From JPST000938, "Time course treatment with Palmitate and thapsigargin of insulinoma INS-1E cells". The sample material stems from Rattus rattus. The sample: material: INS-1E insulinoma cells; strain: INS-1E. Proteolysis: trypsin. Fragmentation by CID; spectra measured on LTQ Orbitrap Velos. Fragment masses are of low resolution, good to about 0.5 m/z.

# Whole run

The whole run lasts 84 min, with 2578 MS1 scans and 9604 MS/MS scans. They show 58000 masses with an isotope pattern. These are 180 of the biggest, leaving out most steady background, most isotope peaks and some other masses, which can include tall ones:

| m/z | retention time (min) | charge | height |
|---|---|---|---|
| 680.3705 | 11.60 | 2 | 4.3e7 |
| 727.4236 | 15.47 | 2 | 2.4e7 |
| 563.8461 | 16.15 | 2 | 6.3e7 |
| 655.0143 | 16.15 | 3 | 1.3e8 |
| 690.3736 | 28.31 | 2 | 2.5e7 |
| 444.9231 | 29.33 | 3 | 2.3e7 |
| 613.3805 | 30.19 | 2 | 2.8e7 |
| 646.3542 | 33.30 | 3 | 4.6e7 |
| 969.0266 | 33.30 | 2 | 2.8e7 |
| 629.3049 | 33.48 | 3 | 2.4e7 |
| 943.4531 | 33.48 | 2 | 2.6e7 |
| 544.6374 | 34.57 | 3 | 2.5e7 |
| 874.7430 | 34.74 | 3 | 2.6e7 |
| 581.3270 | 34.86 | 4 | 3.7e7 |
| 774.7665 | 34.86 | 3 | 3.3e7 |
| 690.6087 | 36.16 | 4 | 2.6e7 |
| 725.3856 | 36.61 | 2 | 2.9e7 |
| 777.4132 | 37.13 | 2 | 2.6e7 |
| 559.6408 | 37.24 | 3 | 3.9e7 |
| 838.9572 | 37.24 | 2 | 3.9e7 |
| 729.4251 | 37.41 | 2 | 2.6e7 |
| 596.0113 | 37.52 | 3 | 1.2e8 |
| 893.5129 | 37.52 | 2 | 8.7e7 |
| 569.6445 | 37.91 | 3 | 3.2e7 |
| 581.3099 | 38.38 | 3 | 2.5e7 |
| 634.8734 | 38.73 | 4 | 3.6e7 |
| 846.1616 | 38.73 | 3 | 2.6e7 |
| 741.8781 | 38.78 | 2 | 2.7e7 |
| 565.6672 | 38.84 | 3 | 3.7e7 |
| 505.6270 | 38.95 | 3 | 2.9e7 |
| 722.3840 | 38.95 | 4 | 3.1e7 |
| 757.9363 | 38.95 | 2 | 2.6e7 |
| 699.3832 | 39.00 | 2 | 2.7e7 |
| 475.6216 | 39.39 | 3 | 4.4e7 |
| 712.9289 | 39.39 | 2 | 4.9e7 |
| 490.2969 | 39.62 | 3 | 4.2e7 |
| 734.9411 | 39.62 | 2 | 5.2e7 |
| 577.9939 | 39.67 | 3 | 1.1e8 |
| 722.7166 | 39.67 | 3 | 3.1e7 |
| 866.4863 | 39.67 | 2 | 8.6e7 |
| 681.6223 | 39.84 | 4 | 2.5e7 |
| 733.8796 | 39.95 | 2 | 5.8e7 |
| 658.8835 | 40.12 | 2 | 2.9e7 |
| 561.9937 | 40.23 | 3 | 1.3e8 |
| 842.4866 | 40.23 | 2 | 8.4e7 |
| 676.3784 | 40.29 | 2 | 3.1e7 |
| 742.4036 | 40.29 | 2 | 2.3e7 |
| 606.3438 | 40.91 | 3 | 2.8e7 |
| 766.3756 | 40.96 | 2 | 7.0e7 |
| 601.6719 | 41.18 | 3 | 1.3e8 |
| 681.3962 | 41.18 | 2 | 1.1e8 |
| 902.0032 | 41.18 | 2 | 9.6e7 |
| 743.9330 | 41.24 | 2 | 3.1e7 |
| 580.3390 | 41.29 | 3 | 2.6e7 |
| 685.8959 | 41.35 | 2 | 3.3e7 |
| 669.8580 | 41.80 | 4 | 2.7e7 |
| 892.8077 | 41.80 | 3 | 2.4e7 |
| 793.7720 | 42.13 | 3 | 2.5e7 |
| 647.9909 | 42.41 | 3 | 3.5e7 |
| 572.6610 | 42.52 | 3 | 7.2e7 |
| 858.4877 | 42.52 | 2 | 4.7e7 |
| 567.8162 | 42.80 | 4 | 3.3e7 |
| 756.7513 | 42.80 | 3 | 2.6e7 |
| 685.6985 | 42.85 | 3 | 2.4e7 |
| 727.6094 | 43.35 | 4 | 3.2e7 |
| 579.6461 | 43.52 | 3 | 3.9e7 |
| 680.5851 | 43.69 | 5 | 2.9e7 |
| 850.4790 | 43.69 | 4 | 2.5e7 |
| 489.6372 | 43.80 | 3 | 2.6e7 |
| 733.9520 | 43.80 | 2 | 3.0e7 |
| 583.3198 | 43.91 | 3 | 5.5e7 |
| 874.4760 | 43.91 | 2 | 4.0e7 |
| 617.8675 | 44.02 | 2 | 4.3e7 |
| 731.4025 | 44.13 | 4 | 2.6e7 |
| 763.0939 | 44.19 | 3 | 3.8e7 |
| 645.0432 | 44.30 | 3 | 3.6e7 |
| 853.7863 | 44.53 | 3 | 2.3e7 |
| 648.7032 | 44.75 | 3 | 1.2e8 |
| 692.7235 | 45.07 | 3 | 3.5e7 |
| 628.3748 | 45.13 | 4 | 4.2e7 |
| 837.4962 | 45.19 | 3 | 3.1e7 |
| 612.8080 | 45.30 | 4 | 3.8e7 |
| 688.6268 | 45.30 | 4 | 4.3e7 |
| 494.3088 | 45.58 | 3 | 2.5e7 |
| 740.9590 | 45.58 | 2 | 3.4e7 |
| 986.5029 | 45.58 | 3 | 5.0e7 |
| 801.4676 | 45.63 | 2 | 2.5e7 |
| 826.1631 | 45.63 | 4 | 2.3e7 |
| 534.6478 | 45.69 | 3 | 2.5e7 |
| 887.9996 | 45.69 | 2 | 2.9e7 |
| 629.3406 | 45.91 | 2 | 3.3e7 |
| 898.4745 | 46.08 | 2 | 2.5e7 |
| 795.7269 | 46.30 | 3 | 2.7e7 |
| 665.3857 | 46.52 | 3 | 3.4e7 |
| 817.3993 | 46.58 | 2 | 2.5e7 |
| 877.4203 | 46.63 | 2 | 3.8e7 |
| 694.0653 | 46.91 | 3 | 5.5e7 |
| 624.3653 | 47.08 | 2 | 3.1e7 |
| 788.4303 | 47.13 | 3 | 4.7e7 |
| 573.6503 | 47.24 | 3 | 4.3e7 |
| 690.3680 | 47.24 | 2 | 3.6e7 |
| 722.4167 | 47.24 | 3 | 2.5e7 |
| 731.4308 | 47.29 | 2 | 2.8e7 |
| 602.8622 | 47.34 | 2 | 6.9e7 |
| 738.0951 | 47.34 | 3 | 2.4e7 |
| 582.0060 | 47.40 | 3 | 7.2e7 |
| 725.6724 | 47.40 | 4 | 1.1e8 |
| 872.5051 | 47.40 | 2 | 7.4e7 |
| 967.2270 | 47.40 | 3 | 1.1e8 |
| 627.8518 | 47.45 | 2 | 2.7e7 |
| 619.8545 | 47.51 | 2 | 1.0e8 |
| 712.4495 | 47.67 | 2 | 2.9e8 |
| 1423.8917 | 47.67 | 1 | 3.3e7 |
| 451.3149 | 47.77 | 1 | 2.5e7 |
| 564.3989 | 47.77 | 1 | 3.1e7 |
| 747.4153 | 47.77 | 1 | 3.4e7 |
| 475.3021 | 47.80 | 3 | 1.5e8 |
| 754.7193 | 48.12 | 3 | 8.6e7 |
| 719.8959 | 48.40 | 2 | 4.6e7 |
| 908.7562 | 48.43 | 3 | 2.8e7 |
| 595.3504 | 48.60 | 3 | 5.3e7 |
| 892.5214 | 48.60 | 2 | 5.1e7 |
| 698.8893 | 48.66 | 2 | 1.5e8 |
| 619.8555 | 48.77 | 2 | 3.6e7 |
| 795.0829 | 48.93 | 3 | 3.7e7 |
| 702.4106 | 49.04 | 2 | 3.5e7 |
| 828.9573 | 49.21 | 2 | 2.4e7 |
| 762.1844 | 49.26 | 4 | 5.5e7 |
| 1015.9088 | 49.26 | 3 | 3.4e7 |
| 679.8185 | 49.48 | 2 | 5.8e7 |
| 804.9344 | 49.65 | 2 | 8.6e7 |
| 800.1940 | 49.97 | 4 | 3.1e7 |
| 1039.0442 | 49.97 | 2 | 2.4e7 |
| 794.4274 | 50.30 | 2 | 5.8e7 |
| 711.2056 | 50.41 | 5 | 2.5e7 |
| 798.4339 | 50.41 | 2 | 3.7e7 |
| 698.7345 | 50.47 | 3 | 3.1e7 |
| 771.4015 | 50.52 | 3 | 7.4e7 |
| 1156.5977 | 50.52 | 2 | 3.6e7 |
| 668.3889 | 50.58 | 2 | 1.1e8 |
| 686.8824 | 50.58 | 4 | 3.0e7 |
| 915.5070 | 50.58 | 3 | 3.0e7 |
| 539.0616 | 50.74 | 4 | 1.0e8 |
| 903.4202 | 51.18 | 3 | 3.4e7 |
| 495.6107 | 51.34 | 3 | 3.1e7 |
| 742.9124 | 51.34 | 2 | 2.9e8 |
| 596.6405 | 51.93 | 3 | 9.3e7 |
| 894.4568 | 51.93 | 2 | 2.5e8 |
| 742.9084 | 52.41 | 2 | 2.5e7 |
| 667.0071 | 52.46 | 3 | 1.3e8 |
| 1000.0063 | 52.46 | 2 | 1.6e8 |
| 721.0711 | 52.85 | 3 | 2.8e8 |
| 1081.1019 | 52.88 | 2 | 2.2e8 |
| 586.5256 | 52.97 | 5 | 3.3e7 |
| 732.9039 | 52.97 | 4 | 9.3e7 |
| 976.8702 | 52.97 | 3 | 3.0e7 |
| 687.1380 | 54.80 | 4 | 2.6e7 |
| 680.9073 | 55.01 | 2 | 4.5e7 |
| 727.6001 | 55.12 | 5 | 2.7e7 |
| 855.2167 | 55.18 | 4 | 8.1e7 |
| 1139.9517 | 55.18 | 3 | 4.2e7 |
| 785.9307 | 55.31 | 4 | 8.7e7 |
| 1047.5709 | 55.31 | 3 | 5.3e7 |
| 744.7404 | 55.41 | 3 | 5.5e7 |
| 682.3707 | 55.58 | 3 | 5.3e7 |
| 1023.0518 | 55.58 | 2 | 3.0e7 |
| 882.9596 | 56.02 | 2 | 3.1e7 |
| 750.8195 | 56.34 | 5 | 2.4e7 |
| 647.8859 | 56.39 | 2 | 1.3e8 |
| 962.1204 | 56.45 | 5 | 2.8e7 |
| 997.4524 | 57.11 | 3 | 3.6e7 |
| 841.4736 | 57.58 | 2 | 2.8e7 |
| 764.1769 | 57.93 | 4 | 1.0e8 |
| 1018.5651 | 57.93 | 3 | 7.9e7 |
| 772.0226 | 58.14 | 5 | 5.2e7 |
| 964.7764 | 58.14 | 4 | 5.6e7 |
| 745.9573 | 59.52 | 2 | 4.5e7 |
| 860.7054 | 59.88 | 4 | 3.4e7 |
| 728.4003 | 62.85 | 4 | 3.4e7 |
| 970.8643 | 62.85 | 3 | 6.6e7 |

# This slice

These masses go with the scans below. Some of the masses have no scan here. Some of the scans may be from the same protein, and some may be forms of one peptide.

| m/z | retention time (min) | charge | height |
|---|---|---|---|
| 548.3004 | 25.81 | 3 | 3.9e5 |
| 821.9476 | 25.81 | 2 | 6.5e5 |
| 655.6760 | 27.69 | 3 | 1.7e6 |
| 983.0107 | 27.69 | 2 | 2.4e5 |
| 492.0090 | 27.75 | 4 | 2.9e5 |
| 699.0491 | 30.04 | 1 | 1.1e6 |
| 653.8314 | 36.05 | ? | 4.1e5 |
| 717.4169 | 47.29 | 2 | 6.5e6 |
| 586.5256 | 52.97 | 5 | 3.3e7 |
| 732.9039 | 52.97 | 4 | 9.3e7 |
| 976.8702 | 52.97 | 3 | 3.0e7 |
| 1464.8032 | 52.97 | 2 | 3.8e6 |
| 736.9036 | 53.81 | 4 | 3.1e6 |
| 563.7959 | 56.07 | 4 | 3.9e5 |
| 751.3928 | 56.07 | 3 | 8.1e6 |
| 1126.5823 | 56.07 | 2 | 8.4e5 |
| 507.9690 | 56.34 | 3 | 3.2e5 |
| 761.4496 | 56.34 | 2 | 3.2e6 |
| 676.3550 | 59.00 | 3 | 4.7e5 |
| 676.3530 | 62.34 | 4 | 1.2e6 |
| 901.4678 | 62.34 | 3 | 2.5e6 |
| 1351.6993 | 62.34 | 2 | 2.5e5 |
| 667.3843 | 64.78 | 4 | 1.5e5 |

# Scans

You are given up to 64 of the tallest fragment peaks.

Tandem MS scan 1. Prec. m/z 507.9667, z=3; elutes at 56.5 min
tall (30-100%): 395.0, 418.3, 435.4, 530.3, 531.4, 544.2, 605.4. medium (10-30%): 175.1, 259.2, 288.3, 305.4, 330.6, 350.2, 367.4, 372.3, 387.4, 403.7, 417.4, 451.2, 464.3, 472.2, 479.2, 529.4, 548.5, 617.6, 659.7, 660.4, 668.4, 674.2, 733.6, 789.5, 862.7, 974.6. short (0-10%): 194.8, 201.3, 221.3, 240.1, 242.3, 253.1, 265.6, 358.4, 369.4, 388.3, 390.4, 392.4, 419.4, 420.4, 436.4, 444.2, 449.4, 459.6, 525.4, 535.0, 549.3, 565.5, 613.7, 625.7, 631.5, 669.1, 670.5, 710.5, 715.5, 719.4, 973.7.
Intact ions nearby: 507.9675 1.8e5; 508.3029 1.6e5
Fragment assignments:
175.1: y1
288.3: y2
435.4: y3
548.5: y4
605.4: y5
733.6: y6
367.4: y6(2+)
418.3: b1
531.4: b2
660.4: b3
789.5: b4
459.6: b5(2+)
974.6: b6
544.2: b7(2+)
417.4: y3-18
390.4: a1
419.4: b1 13C
436.4: y3 13C
549.3: y4 13C
Peptide call: [iTRAQ8plex]-LLEEQGIFLR
Confidence: 0.99

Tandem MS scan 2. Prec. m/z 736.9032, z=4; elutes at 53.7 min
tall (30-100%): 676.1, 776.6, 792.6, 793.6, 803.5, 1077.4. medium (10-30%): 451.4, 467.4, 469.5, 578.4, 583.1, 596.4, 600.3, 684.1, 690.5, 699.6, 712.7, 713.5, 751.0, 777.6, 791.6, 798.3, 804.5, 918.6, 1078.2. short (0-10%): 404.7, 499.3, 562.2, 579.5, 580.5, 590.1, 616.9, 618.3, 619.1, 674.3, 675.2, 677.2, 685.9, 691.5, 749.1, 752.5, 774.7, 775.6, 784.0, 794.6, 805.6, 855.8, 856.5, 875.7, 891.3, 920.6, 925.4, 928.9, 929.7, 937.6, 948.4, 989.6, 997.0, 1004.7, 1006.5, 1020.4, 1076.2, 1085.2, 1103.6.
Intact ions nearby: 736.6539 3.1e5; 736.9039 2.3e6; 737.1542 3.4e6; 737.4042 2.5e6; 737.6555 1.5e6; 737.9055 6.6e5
Fragment assignments: none
Peptide call: none found

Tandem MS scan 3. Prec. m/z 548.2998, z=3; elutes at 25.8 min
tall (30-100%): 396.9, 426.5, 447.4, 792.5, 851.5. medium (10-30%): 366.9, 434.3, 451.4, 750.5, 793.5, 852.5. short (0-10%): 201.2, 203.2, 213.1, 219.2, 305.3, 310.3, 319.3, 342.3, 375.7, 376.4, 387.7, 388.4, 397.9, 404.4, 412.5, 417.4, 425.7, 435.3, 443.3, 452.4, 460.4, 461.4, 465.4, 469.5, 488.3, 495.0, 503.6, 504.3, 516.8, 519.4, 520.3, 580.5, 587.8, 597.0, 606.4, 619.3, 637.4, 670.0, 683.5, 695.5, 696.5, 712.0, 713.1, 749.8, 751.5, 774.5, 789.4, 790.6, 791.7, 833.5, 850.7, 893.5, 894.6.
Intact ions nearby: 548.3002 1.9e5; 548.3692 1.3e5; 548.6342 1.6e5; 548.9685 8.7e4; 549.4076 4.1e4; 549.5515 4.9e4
Fragment assignments:
451.4: y1
580.5: y2
695.5: y3
792.5: y4
396.9: y4(2+)
893.5: y5
447.4: y5(2+)
465.4: b1
637.4: b3
750.5: b4
851.5: b5
426.5: b5(2+)
597.0: b8(2+)
434.3: y1-17
774.5: y4-18
619.3: b3-18
366.9: b4-18(2+)
833.5: b5-18
435.3: y1-17 13C
452.4: y1 13C
696.5: y3 13C
751.5: b4 13C
793.5: y4 13C
852.5: b5 13C
894.6: y5 13C
Peptide call: [iTRAQ8plex]-C[Carbamidomethyl]ATITPDEK[iTRAQ8plex]
Confidence: 0.99

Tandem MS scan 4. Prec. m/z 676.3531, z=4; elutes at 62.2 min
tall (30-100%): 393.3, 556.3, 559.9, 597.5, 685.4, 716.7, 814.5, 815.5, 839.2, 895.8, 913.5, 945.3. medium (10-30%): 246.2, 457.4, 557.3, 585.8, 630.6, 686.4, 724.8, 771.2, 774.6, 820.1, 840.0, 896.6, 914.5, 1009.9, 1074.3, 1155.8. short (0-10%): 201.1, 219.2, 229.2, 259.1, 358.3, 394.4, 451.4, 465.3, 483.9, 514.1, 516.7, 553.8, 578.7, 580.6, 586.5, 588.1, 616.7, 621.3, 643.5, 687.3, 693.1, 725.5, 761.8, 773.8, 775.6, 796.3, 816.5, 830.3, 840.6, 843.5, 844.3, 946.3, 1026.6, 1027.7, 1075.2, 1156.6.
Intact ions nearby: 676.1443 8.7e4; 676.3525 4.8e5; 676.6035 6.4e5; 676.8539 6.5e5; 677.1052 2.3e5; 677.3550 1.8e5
Fragment assignments:
246.2: y2
393.3: y3
556.3: y4
685.4: y5
814.5: y6
913.5: y7
457.4: y7(2+)
1026.6: y8
514.1: y8(2+)
465.3: b1
585.8: b5(2+)
774.6: b8(2+)
839.2: b9(2+)
895.8: b10(2+)
945.3: b11(2+)
1009.9: b12(2+)
1074.3: b13(2+)
229.2: y2-17
796.3: y6-18
621.3: b3-18
1155.8: b14(2+) or y9
394.4: y3 13C
557.3: y4 13C
686.4: y5 13C
815.5: y6 13C
914.5: y7 13C
1027.7: y8 13C
Peptide call: [iTRAQ8plex]-C[Carbamidomethyl]SSVK[iTRAQ8plex]YDVEIVEEYFAR
Confidence: 0.99

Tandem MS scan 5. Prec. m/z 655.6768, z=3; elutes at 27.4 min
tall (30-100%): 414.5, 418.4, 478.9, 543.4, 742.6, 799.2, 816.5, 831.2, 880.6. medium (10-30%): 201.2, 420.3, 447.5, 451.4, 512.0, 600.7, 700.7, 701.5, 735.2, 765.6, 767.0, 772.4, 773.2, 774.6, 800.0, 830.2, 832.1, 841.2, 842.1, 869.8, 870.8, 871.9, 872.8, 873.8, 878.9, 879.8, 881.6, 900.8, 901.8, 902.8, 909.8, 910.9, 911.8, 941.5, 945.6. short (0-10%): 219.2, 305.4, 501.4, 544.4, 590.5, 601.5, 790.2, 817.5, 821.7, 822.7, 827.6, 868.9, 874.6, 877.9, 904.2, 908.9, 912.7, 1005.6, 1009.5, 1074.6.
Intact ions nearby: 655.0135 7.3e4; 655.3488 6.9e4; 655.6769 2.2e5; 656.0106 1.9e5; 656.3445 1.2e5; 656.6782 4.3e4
Fragment assignments:
451.4: y1
827.6: y4
414.5: y4(2+)
478.9: y5(2+)
543.4: y6(2+)
600.7: y7(2+)
774.6: y10(2+)
418.4: b1
880.6: b5
1009.5: b6
590.5: y2-17
765.6: b4 or y10-18(2+)
881.6: b5 13C
Peptide call: [iTRAQ8plex]-LM[Oxidation]AEDEEGYRK[iTRAQ8plex]
Confidence: 0.99

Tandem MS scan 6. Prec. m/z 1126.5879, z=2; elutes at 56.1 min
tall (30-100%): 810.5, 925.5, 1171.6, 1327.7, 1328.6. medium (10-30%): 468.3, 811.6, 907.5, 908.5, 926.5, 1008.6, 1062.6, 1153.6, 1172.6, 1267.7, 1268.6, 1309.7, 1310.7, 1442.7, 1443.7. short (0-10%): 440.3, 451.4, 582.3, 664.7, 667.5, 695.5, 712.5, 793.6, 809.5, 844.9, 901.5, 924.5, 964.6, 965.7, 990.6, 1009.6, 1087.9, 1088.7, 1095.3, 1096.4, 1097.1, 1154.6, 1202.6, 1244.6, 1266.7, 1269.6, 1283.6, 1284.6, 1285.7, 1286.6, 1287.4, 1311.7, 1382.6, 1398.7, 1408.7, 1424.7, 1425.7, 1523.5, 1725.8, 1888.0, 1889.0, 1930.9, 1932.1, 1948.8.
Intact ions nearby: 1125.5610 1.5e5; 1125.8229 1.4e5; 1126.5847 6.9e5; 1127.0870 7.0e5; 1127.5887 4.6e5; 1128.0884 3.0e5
Fragment assignments:
451.4: y3
907.5: y7
1008.6: y8
1327.7: y10
468.3: b1
582.3: b2
695.5: b3
925.5: b5
1244.6: b7
844.9: b11(2+)
901.5: b12(2+)
990.6: y8-18
1309.7: y10-18
1310.7: y10-17
1930.9: b13-18
440.3: a1
667.5: a3
810.5: y6 or b4
1425.7: b9-17 or y11-17
1442.7: y11 or b9
926.5: b5 13C
1009.6: y8 13C
1311.7: y10-17 13C
1328.6: y10 13C
Peptide call: [iTRAQ8plex]-YNLDDYRTPVFIFER
Confidence: 0.99

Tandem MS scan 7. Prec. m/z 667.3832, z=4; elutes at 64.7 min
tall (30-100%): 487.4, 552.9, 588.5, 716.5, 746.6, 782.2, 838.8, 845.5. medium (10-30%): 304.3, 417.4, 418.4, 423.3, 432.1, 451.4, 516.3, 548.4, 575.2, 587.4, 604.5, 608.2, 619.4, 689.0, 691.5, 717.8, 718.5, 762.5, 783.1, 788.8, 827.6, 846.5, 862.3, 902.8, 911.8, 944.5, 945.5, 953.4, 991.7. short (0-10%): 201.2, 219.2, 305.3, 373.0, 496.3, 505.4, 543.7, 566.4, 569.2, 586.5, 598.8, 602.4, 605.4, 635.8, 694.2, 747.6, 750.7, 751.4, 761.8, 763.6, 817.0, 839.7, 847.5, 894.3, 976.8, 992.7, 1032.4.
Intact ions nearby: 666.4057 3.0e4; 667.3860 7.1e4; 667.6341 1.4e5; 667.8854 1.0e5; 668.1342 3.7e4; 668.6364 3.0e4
Fragment assignments:
304.3: y2
417.4: y3
516.3: y4
587.4: y5
716.5: y6
845.5: y7
423.3: y7(2+)
944.5: y8
689.0: y9(2+)
746.6: y10(2+)
782.2: y11(2+)
838.8: y12(2+)
953.4: y14(2+)
635.8: y14(3+)
505.4: b2
604.5: b3
691.5: b4
762.5: b5
991.7: b7
552.9: b8(2+)
588.5: b9(2+)
862.3: b11(2+)
911.8: b12(2+)
487.4: b2-18
586.5: b3-18
902.8: y13(2+) or b12-18(2+)
605.4: b3 13C
763.6: b5 13C
846.5: y7 13C
945.5: y8 13C
992.7: b7 13C
Peptide call: [iTRAQ8plex]-LSVSATQLADK[iTRAQ8plex]VEEAVLER
Confidence: 0.99

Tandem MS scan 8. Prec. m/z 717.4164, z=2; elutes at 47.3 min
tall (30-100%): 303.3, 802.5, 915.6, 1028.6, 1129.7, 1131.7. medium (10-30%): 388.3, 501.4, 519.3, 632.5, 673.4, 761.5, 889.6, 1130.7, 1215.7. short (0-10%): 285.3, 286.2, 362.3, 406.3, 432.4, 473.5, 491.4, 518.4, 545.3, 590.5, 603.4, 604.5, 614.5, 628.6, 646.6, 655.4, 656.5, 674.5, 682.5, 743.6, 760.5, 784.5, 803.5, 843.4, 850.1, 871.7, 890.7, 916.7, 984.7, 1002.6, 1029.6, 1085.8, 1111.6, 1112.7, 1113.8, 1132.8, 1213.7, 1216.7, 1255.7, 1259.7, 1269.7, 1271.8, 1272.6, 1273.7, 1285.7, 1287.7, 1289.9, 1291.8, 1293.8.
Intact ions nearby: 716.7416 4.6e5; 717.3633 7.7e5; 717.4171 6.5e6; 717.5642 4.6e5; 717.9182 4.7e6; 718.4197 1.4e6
Fragment assignments:
303.3: y2
545.3: y4
673.4: y5
802.5: y6
915.6: y7
1028.6: y8
406.3: b1
519.3: b2
632.5: b3
761.5: b4
889.6: b5
1002.6: b6
1131.7: b7
1259.7: b8
285.3: y2-18
286.2: y2-17
655.4: y5-18
784.5: y6-18
501.4: b2-18
614.5: b3-18
743.6: b4-18
871.7: b5-18
984.7: b6-18
1113.8: b7-18
491.4: a2
604.5: a3
674.5: y5 13C
803.5: y6 13C
890.7: b5 13C
916.7: y7 13C
1029.6: y8 13C
1132.8: b7 13C
Peptide call: [iTRAQ8plex]-TLIEQIEQR
Confidence: 0.99

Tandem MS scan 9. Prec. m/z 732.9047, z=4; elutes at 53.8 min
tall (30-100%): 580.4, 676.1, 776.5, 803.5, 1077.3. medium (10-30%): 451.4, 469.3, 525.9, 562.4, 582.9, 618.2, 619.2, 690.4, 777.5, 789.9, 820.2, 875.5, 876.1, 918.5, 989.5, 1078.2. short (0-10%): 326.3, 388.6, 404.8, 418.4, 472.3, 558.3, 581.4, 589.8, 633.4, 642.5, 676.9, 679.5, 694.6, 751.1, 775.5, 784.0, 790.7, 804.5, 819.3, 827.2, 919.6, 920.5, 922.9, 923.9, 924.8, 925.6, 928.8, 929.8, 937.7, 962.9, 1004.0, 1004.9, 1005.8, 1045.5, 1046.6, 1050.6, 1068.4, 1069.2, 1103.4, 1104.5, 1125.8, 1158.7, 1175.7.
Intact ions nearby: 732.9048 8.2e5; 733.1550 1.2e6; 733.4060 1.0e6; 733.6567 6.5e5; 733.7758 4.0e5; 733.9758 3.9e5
Fragment assignments:
451.4: y1
580.4: y2
776.5: y4
789.9: y11(2+)
404.8: b4(2+)
937.7: b5
469.3: b5(2+)
1050.6: b6
525.9: b6(2+)
582.9: b7(2+)
618.2: b8(2+)
676.1: b9(2+)
1077.3: b16(2+)
562.4: y2-18
679.5: y3 or b3
751.1: y17(3+) or b17(3+)
581.4: y2 13C
777.5: y4 13C
Peptide call: [iTRAQ8plex]-ARFEELNADLFRGTLDPVEK[iTRAQ8plex]
Confidence: 0.99

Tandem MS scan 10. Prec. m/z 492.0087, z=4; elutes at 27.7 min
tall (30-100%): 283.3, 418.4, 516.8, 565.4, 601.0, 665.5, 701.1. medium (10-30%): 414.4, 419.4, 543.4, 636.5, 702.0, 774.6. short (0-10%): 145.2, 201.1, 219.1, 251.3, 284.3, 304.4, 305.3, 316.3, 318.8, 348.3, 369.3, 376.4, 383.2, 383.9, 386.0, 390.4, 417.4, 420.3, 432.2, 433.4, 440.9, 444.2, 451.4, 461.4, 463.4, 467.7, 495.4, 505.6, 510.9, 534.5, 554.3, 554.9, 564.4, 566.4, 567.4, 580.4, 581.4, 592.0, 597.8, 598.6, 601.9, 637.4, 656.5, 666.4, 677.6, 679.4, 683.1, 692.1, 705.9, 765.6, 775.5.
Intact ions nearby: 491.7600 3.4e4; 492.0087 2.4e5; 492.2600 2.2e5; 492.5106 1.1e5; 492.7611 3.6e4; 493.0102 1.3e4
Same neutral mass as scan 5, at another charge and at about the same time. Shared peaks include scan 5's b1, y1, y4(2+), y6(2+), y7(2+) and y10(2+).
Fragment assignments:
451.4: y1
414.4: y4(2+)
543.4: y6(2+)
601.0: y7(2+)
665.5: y8(2+)
701.1: y9(2+)
774.6: y10(2+)
516.8: y10(3+)
418.4: b1
565.4: b2
283.3: b2(2+)
636.5: b3
433.4: y1-18
390.4: a1
419.4: b1 13C
566.4: b2 13C
637.4: b3 13C
Peptide call: [iTRAQ8plex]-LM[Oxidation]AEDEEGYRK[iTRAQ8plex]
Confidence: 0.99

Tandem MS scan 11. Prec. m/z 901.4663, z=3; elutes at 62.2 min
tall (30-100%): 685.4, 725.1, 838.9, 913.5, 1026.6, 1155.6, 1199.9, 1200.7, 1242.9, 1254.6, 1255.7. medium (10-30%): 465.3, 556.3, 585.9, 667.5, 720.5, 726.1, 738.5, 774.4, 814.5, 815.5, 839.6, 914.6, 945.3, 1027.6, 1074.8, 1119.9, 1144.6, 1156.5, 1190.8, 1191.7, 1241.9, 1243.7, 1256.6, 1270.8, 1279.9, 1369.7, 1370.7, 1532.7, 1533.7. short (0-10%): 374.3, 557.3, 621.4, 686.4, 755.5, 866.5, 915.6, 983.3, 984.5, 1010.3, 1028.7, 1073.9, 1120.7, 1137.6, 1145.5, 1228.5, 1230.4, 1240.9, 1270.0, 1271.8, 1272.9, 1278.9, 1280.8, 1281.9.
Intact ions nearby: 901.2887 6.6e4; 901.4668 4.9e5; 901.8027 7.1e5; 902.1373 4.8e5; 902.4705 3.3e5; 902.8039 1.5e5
Same neutral mass as scan 4, at another charge and at about the same time. Shared peaks include scan 4's b8(2+), b9(2+), b11(2+), y4, y5, y6, y7 and y8.
Fragment assignments:
556.3: y4
685.4: y5
814.5: y6
913.5: y7
1026.6: y8
1254.6: y10
1369.7: y11
1532.7: y12
983.3: y13(2+)
1119.9: y16(2+)
465.3: b1
738.5: b4
585.9: b5(2+)
667.5: b6(2+)
725.1: b7(2+)
774.4: b8(2+)
838.9: b9(2+)
945.3: b11(2+)
1137.6: y9-18
621.4: b3-18
720.5: b4-18
1155.6: y9 or b14(2+)
557.3: y4 13C
686.4: y5 13C
815.5: y6 13C
914.6: y7 13C
1027.6: y8 13C
1255.7: y10 13C
1370.7: y11 13C
1533.7: y12 13C
Peptide call: [iTRAQ8plex]-C[Carbamidomethyl]SSVK[iTRAQ8plex]YDVEIVEEYFAR
Confidence: 0.99

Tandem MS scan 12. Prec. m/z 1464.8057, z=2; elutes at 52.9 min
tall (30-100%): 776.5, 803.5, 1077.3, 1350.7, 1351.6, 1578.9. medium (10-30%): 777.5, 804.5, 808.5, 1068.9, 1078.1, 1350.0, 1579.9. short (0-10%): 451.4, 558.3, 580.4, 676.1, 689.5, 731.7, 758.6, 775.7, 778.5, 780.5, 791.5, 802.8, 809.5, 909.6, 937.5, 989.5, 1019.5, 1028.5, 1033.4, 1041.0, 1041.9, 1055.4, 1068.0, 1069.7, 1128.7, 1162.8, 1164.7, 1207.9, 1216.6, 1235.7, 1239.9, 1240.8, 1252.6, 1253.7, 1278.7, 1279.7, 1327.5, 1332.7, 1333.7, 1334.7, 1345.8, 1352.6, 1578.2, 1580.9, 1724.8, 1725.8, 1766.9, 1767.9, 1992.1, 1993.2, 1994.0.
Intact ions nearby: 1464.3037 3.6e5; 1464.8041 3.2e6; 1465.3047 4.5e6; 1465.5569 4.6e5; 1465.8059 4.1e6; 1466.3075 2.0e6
The same neutral mass as scan 9, in a different charge state. The peaks in common include scan 9's b5, b16(2+), y1, y2 and y4.
Fragment assignments:
451.4: y1
580.4: y2
776.5: y4
1162.8: y8
1578.9: y11
1992.1: y15
808.5: b4
937.5: b5
1164.7: b7
1235.7: b8
1350.7: b9
1766.9: b12
1077.3: b16(2+)
1239.9: b19(2+)
791.5: b4-17
1332.7: b9-18
1333.7: b9-17
780.5: a4
909.6: a5
777.5: y4 13C
809.5: b4 13C
1334.7: b9-17 13C
1351.6: b9 13C
1579.9: y11 13C
1767.9: b12 13C
1993.2: y15 13C
Peptide call: [iTRAQ8plex]-ARFEELNADLFRGTLDPVEK[iTRAQ8plex]
Confidence: 0.99

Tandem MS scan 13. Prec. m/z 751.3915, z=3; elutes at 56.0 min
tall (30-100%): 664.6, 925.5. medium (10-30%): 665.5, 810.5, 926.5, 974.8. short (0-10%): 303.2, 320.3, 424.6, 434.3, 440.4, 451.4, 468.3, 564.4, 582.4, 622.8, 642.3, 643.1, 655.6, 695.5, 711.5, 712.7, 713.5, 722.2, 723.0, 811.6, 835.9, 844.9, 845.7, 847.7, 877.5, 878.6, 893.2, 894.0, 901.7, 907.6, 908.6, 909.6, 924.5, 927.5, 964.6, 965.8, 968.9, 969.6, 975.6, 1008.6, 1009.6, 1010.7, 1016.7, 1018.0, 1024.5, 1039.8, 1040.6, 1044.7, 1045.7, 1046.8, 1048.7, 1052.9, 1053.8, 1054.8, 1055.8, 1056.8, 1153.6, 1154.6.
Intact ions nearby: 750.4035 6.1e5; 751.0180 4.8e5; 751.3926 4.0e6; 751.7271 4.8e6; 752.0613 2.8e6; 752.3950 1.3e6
Same neutral mass as scan 6, in a different charge state and at about the same time. The peaks in common include scan 6's b2, b3, b5, b11(2+), b12(2+), y3, y7 and y8.
Fragment assignments:
451.4: y3
711.5: y5
810.5: y6
907.6: y7
1008.6: y8
664.6: y10(2+)
468.3: b1
582.4: b2
695.5: b3
925.5: b5
844.9: b11(2+)
901.7: b12(2+)
974.8: b13(2+)
1039.8: b14(2+)
655.6: y10-18(2+)
722.2: y11(2+) or b9(2+)
811.6: y6 13C
908.6: y7 13C
926.5: b5 13C
1009.6: y8 13C
Peptide call: [iTRAQ8plex]-YNLDDYRTPVFIFER
Confidence: 0.99

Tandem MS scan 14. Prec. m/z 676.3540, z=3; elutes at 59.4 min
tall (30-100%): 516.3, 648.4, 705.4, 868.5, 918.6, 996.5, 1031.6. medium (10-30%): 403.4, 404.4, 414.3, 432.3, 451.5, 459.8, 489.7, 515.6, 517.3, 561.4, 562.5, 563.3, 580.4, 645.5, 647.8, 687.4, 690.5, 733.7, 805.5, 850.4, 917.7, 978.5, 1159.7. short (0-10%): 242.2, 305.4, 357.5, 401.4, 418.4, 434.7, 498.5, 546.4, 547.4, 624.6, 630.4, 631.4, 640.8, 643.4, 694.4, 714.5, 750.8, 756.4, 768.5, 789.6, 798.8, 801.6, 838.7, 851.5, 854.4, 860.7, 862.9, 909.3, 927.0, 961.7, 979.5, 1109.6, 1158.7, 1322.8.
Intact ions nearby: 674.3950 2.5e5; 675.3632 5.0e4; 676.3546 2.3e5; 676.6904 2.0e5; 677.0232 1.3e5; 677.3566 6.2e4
Fragment assignments:
432.3: y3
561.4: y4
648.4: y5
705.4: y6
868.5: y7
434.7: y7(2+)
996.5: y8
1109.6: y9
645.5: b3
805.5: b4
403.4: b4(2+)
918.6: b5
1031.6: b6
516.3: b6(2+)
1159.7: b7
580.4: b7(2+)
1322.8: b8
690.5: b9(2+)
798.8: b11(2+)
927.0: b13(2+)
414.3: y3-18
630.4: y5-18
687.4: y6-18
850.4: y7-18
489.7: y8-18(2+)
546.4: y9-18(2+)
789.6: b11-18(2+)
Peptide call: [iTRAQ8plex]-VIQC[Carbamidomethyl]LIQYGSEEQR
Confidence: 0.99

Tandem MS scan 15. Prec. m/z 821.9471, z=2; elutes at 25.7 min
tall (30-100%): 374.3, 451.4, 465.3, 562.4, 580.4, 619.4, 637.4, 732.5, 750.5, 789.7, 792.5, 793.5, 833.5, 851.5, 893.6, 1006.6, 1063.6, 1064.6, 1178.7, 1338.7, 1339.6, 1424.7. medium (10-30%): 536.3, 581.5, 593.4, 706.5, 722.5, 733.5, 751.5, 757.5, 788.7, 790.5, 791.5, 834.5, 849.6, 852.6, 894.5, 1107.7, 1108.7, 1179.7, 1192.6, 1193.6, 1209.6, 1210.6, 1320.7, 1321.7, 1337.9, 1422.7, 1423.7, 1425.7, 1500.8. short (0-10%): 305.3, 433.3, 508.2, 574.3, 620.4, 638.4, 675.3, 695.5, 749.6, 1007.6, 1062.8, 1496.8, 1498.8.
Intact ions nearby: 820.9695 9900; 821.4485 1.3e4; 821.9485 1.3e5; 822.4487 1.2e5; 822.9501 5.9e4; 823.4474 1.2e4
The same neutral mass as scan 3, in a different charge state and at about the same time. Recurring here: scan 3's b3, b4, b5, y1, y2, y3, y4 and y5.
Fragment assignments:
451.4: y1
580.4: y2
695.5: y3
792.5: y4
893.6: y5
1006.6: y6
1107.7: y7
1178.7: y8
465.3: b1
536.3: b2
637.4: b3
750.5: b4
851.5: b5
1063.6: b7
1192.6: b8
433.3: y1-18
562.4: y2-18
619.4: b3-18
732.5: b4-18
833.5: b5-18
508.2: a2
722.5: a4
581.5: y2 13C
638.4: b3 13C
733.5: b4-18 13C
751.5: b4 13C
793.5: y4 13C
834.5: b5-18 13C
852.6: b5 13C
894.5: y5 13C
1007.6: y6 13C
1064.6: b7 13C
1108.7: y7 13C
1179.7: y8 13C
1193.6: b8 13C
Peptide call: [iTRAQ8plex]-C[Carbamidomethyl]ATITPDEK[iTRAQ8plex]
Confidence: 0.99

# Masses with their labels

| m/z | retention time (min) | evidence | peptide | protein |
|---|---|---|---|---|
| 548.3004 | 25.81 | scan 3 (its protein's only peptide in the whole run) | [iTRAQ8plex]-C[Carbamidomethyl]ATITPDEK[iTRAQ8plex] | Idh1 (rests on one peptide) |
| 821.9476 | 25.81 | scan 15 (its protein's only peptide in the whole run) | [iTRAQ8plex]-C[Carbamidomethyl]ATITPDEK[iTRAQ8plex] | Idh1 (rests on one peptide) |
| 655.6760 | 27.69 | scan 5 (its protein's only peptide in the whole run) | [iTRAQ8plex]-LM[Oxidation]AEDEEGYRK[iTRAQ8plex] | Smarca2 (rests on one peptide) |
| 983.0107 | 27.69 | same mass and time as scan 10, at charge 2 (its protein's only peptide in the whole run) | [iTRAQ8plex]-LM[Oxidation]AEDEEGYRK[iTRAQ8plex] | Smarca2 (rests on one peptide) |
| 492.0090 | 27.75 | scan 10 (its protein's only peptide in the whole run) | [iTRAQ8plex]-LM[Oxidation]AEDEEGYRK[iTRAQ8plex] | Smarca2 (rests on one peptide) |
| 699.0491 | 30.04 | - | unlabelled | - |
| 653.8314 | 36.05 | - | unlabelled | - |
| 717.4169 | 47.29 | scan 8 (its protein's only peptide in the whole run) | [iTRAQ8plex]-TLIEQIEQR | Cog3 (rests on one peptide) |
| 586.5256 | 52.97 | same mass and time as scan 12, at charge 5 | [iTRAQ8plex]-ARFEELNADLFRGTLDPVEK[iTRAQ8plex] | Hspa8 |
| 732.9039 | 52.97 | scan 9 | [iTRAQ8plex]-ARFEELNADLFRGTLDPVEK[iTRAQ8plex] | Hspa8 |
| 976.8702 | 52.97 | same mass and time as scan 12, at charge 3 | [iTRAQ8plex]-ARFEELNADLFRGTLDPVEK[iTRAQ8plex] | Hspa8 |
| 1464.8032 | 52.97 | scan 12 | [iTRAQ8plex]-ARFEELNADLFRGTLDPVEK[iTRAQ8plex] | Hspa8 |
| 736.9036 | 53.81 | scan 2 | unlabelled | - |
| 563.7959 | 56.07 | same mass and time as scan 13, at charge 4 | [iTRAQ8plex]-YNLDDYRTPVFIFER | Ubr4 |
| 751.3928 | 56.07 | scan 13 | [iTRAQ8plex]-YNLDDYRTPVFIFER | Ubr4 |
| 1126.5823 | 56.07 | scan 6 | [iTRAQ8plex]-YNLDDYRTPVFIFER | Ubr4 |
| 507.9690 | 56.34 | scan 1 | [iTRAQ8plex]-LLEEQGIFLR | Ubr4 |
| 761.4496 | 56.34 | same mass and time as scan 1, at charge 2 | [iTRAQ8plex]-LLEEQGIFLR | Ubr4 |
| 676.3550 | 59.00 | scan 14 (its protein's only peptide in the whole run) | [iTRAQ8plex]-VIQC[Carbamidomethyl]LIQYGSEEQR | Pum3 (rests on one peptide) |
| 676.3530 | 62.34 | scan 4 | [iTRAQ8plex]-C[Carbamidomethyl]SSVK[iTRAQ8plex]YDVEIVEEYFAR | Ubr4 |
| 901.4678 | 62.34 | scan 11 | [iTRAQ8plex]-C[Carbamidomethyl]SSVK[iTRAQ8plex]YDVEIVEEYFAR | Ubr4 |
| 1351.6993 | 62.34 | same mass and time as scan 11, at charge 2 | [iTRAQ8plex]-C[Carbamidomethyl]SSVK[iTRAQ8plex]YDVEIVEEYFAR | Ubr4 |
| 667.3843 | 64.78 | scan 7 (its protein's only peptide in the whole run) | [iTRAQ8plex]-LSVSATQLADK[iTRAQ8plex]VEEAVLER | RIKEN cDNA 4933427D14 gene like (A0ABK0M017) (rests on one peptide) |

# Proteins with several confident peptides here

- Scans 1, 4, 6, 11 and 13: 3 peptides of E3 ubiquitin-protein ligase UBR4 (Ubr4, Q2TL32, Rattus norvegicus). These scans cover residues 1081-1097, 3255-3264 and 4331-4345 of its 5194 residues.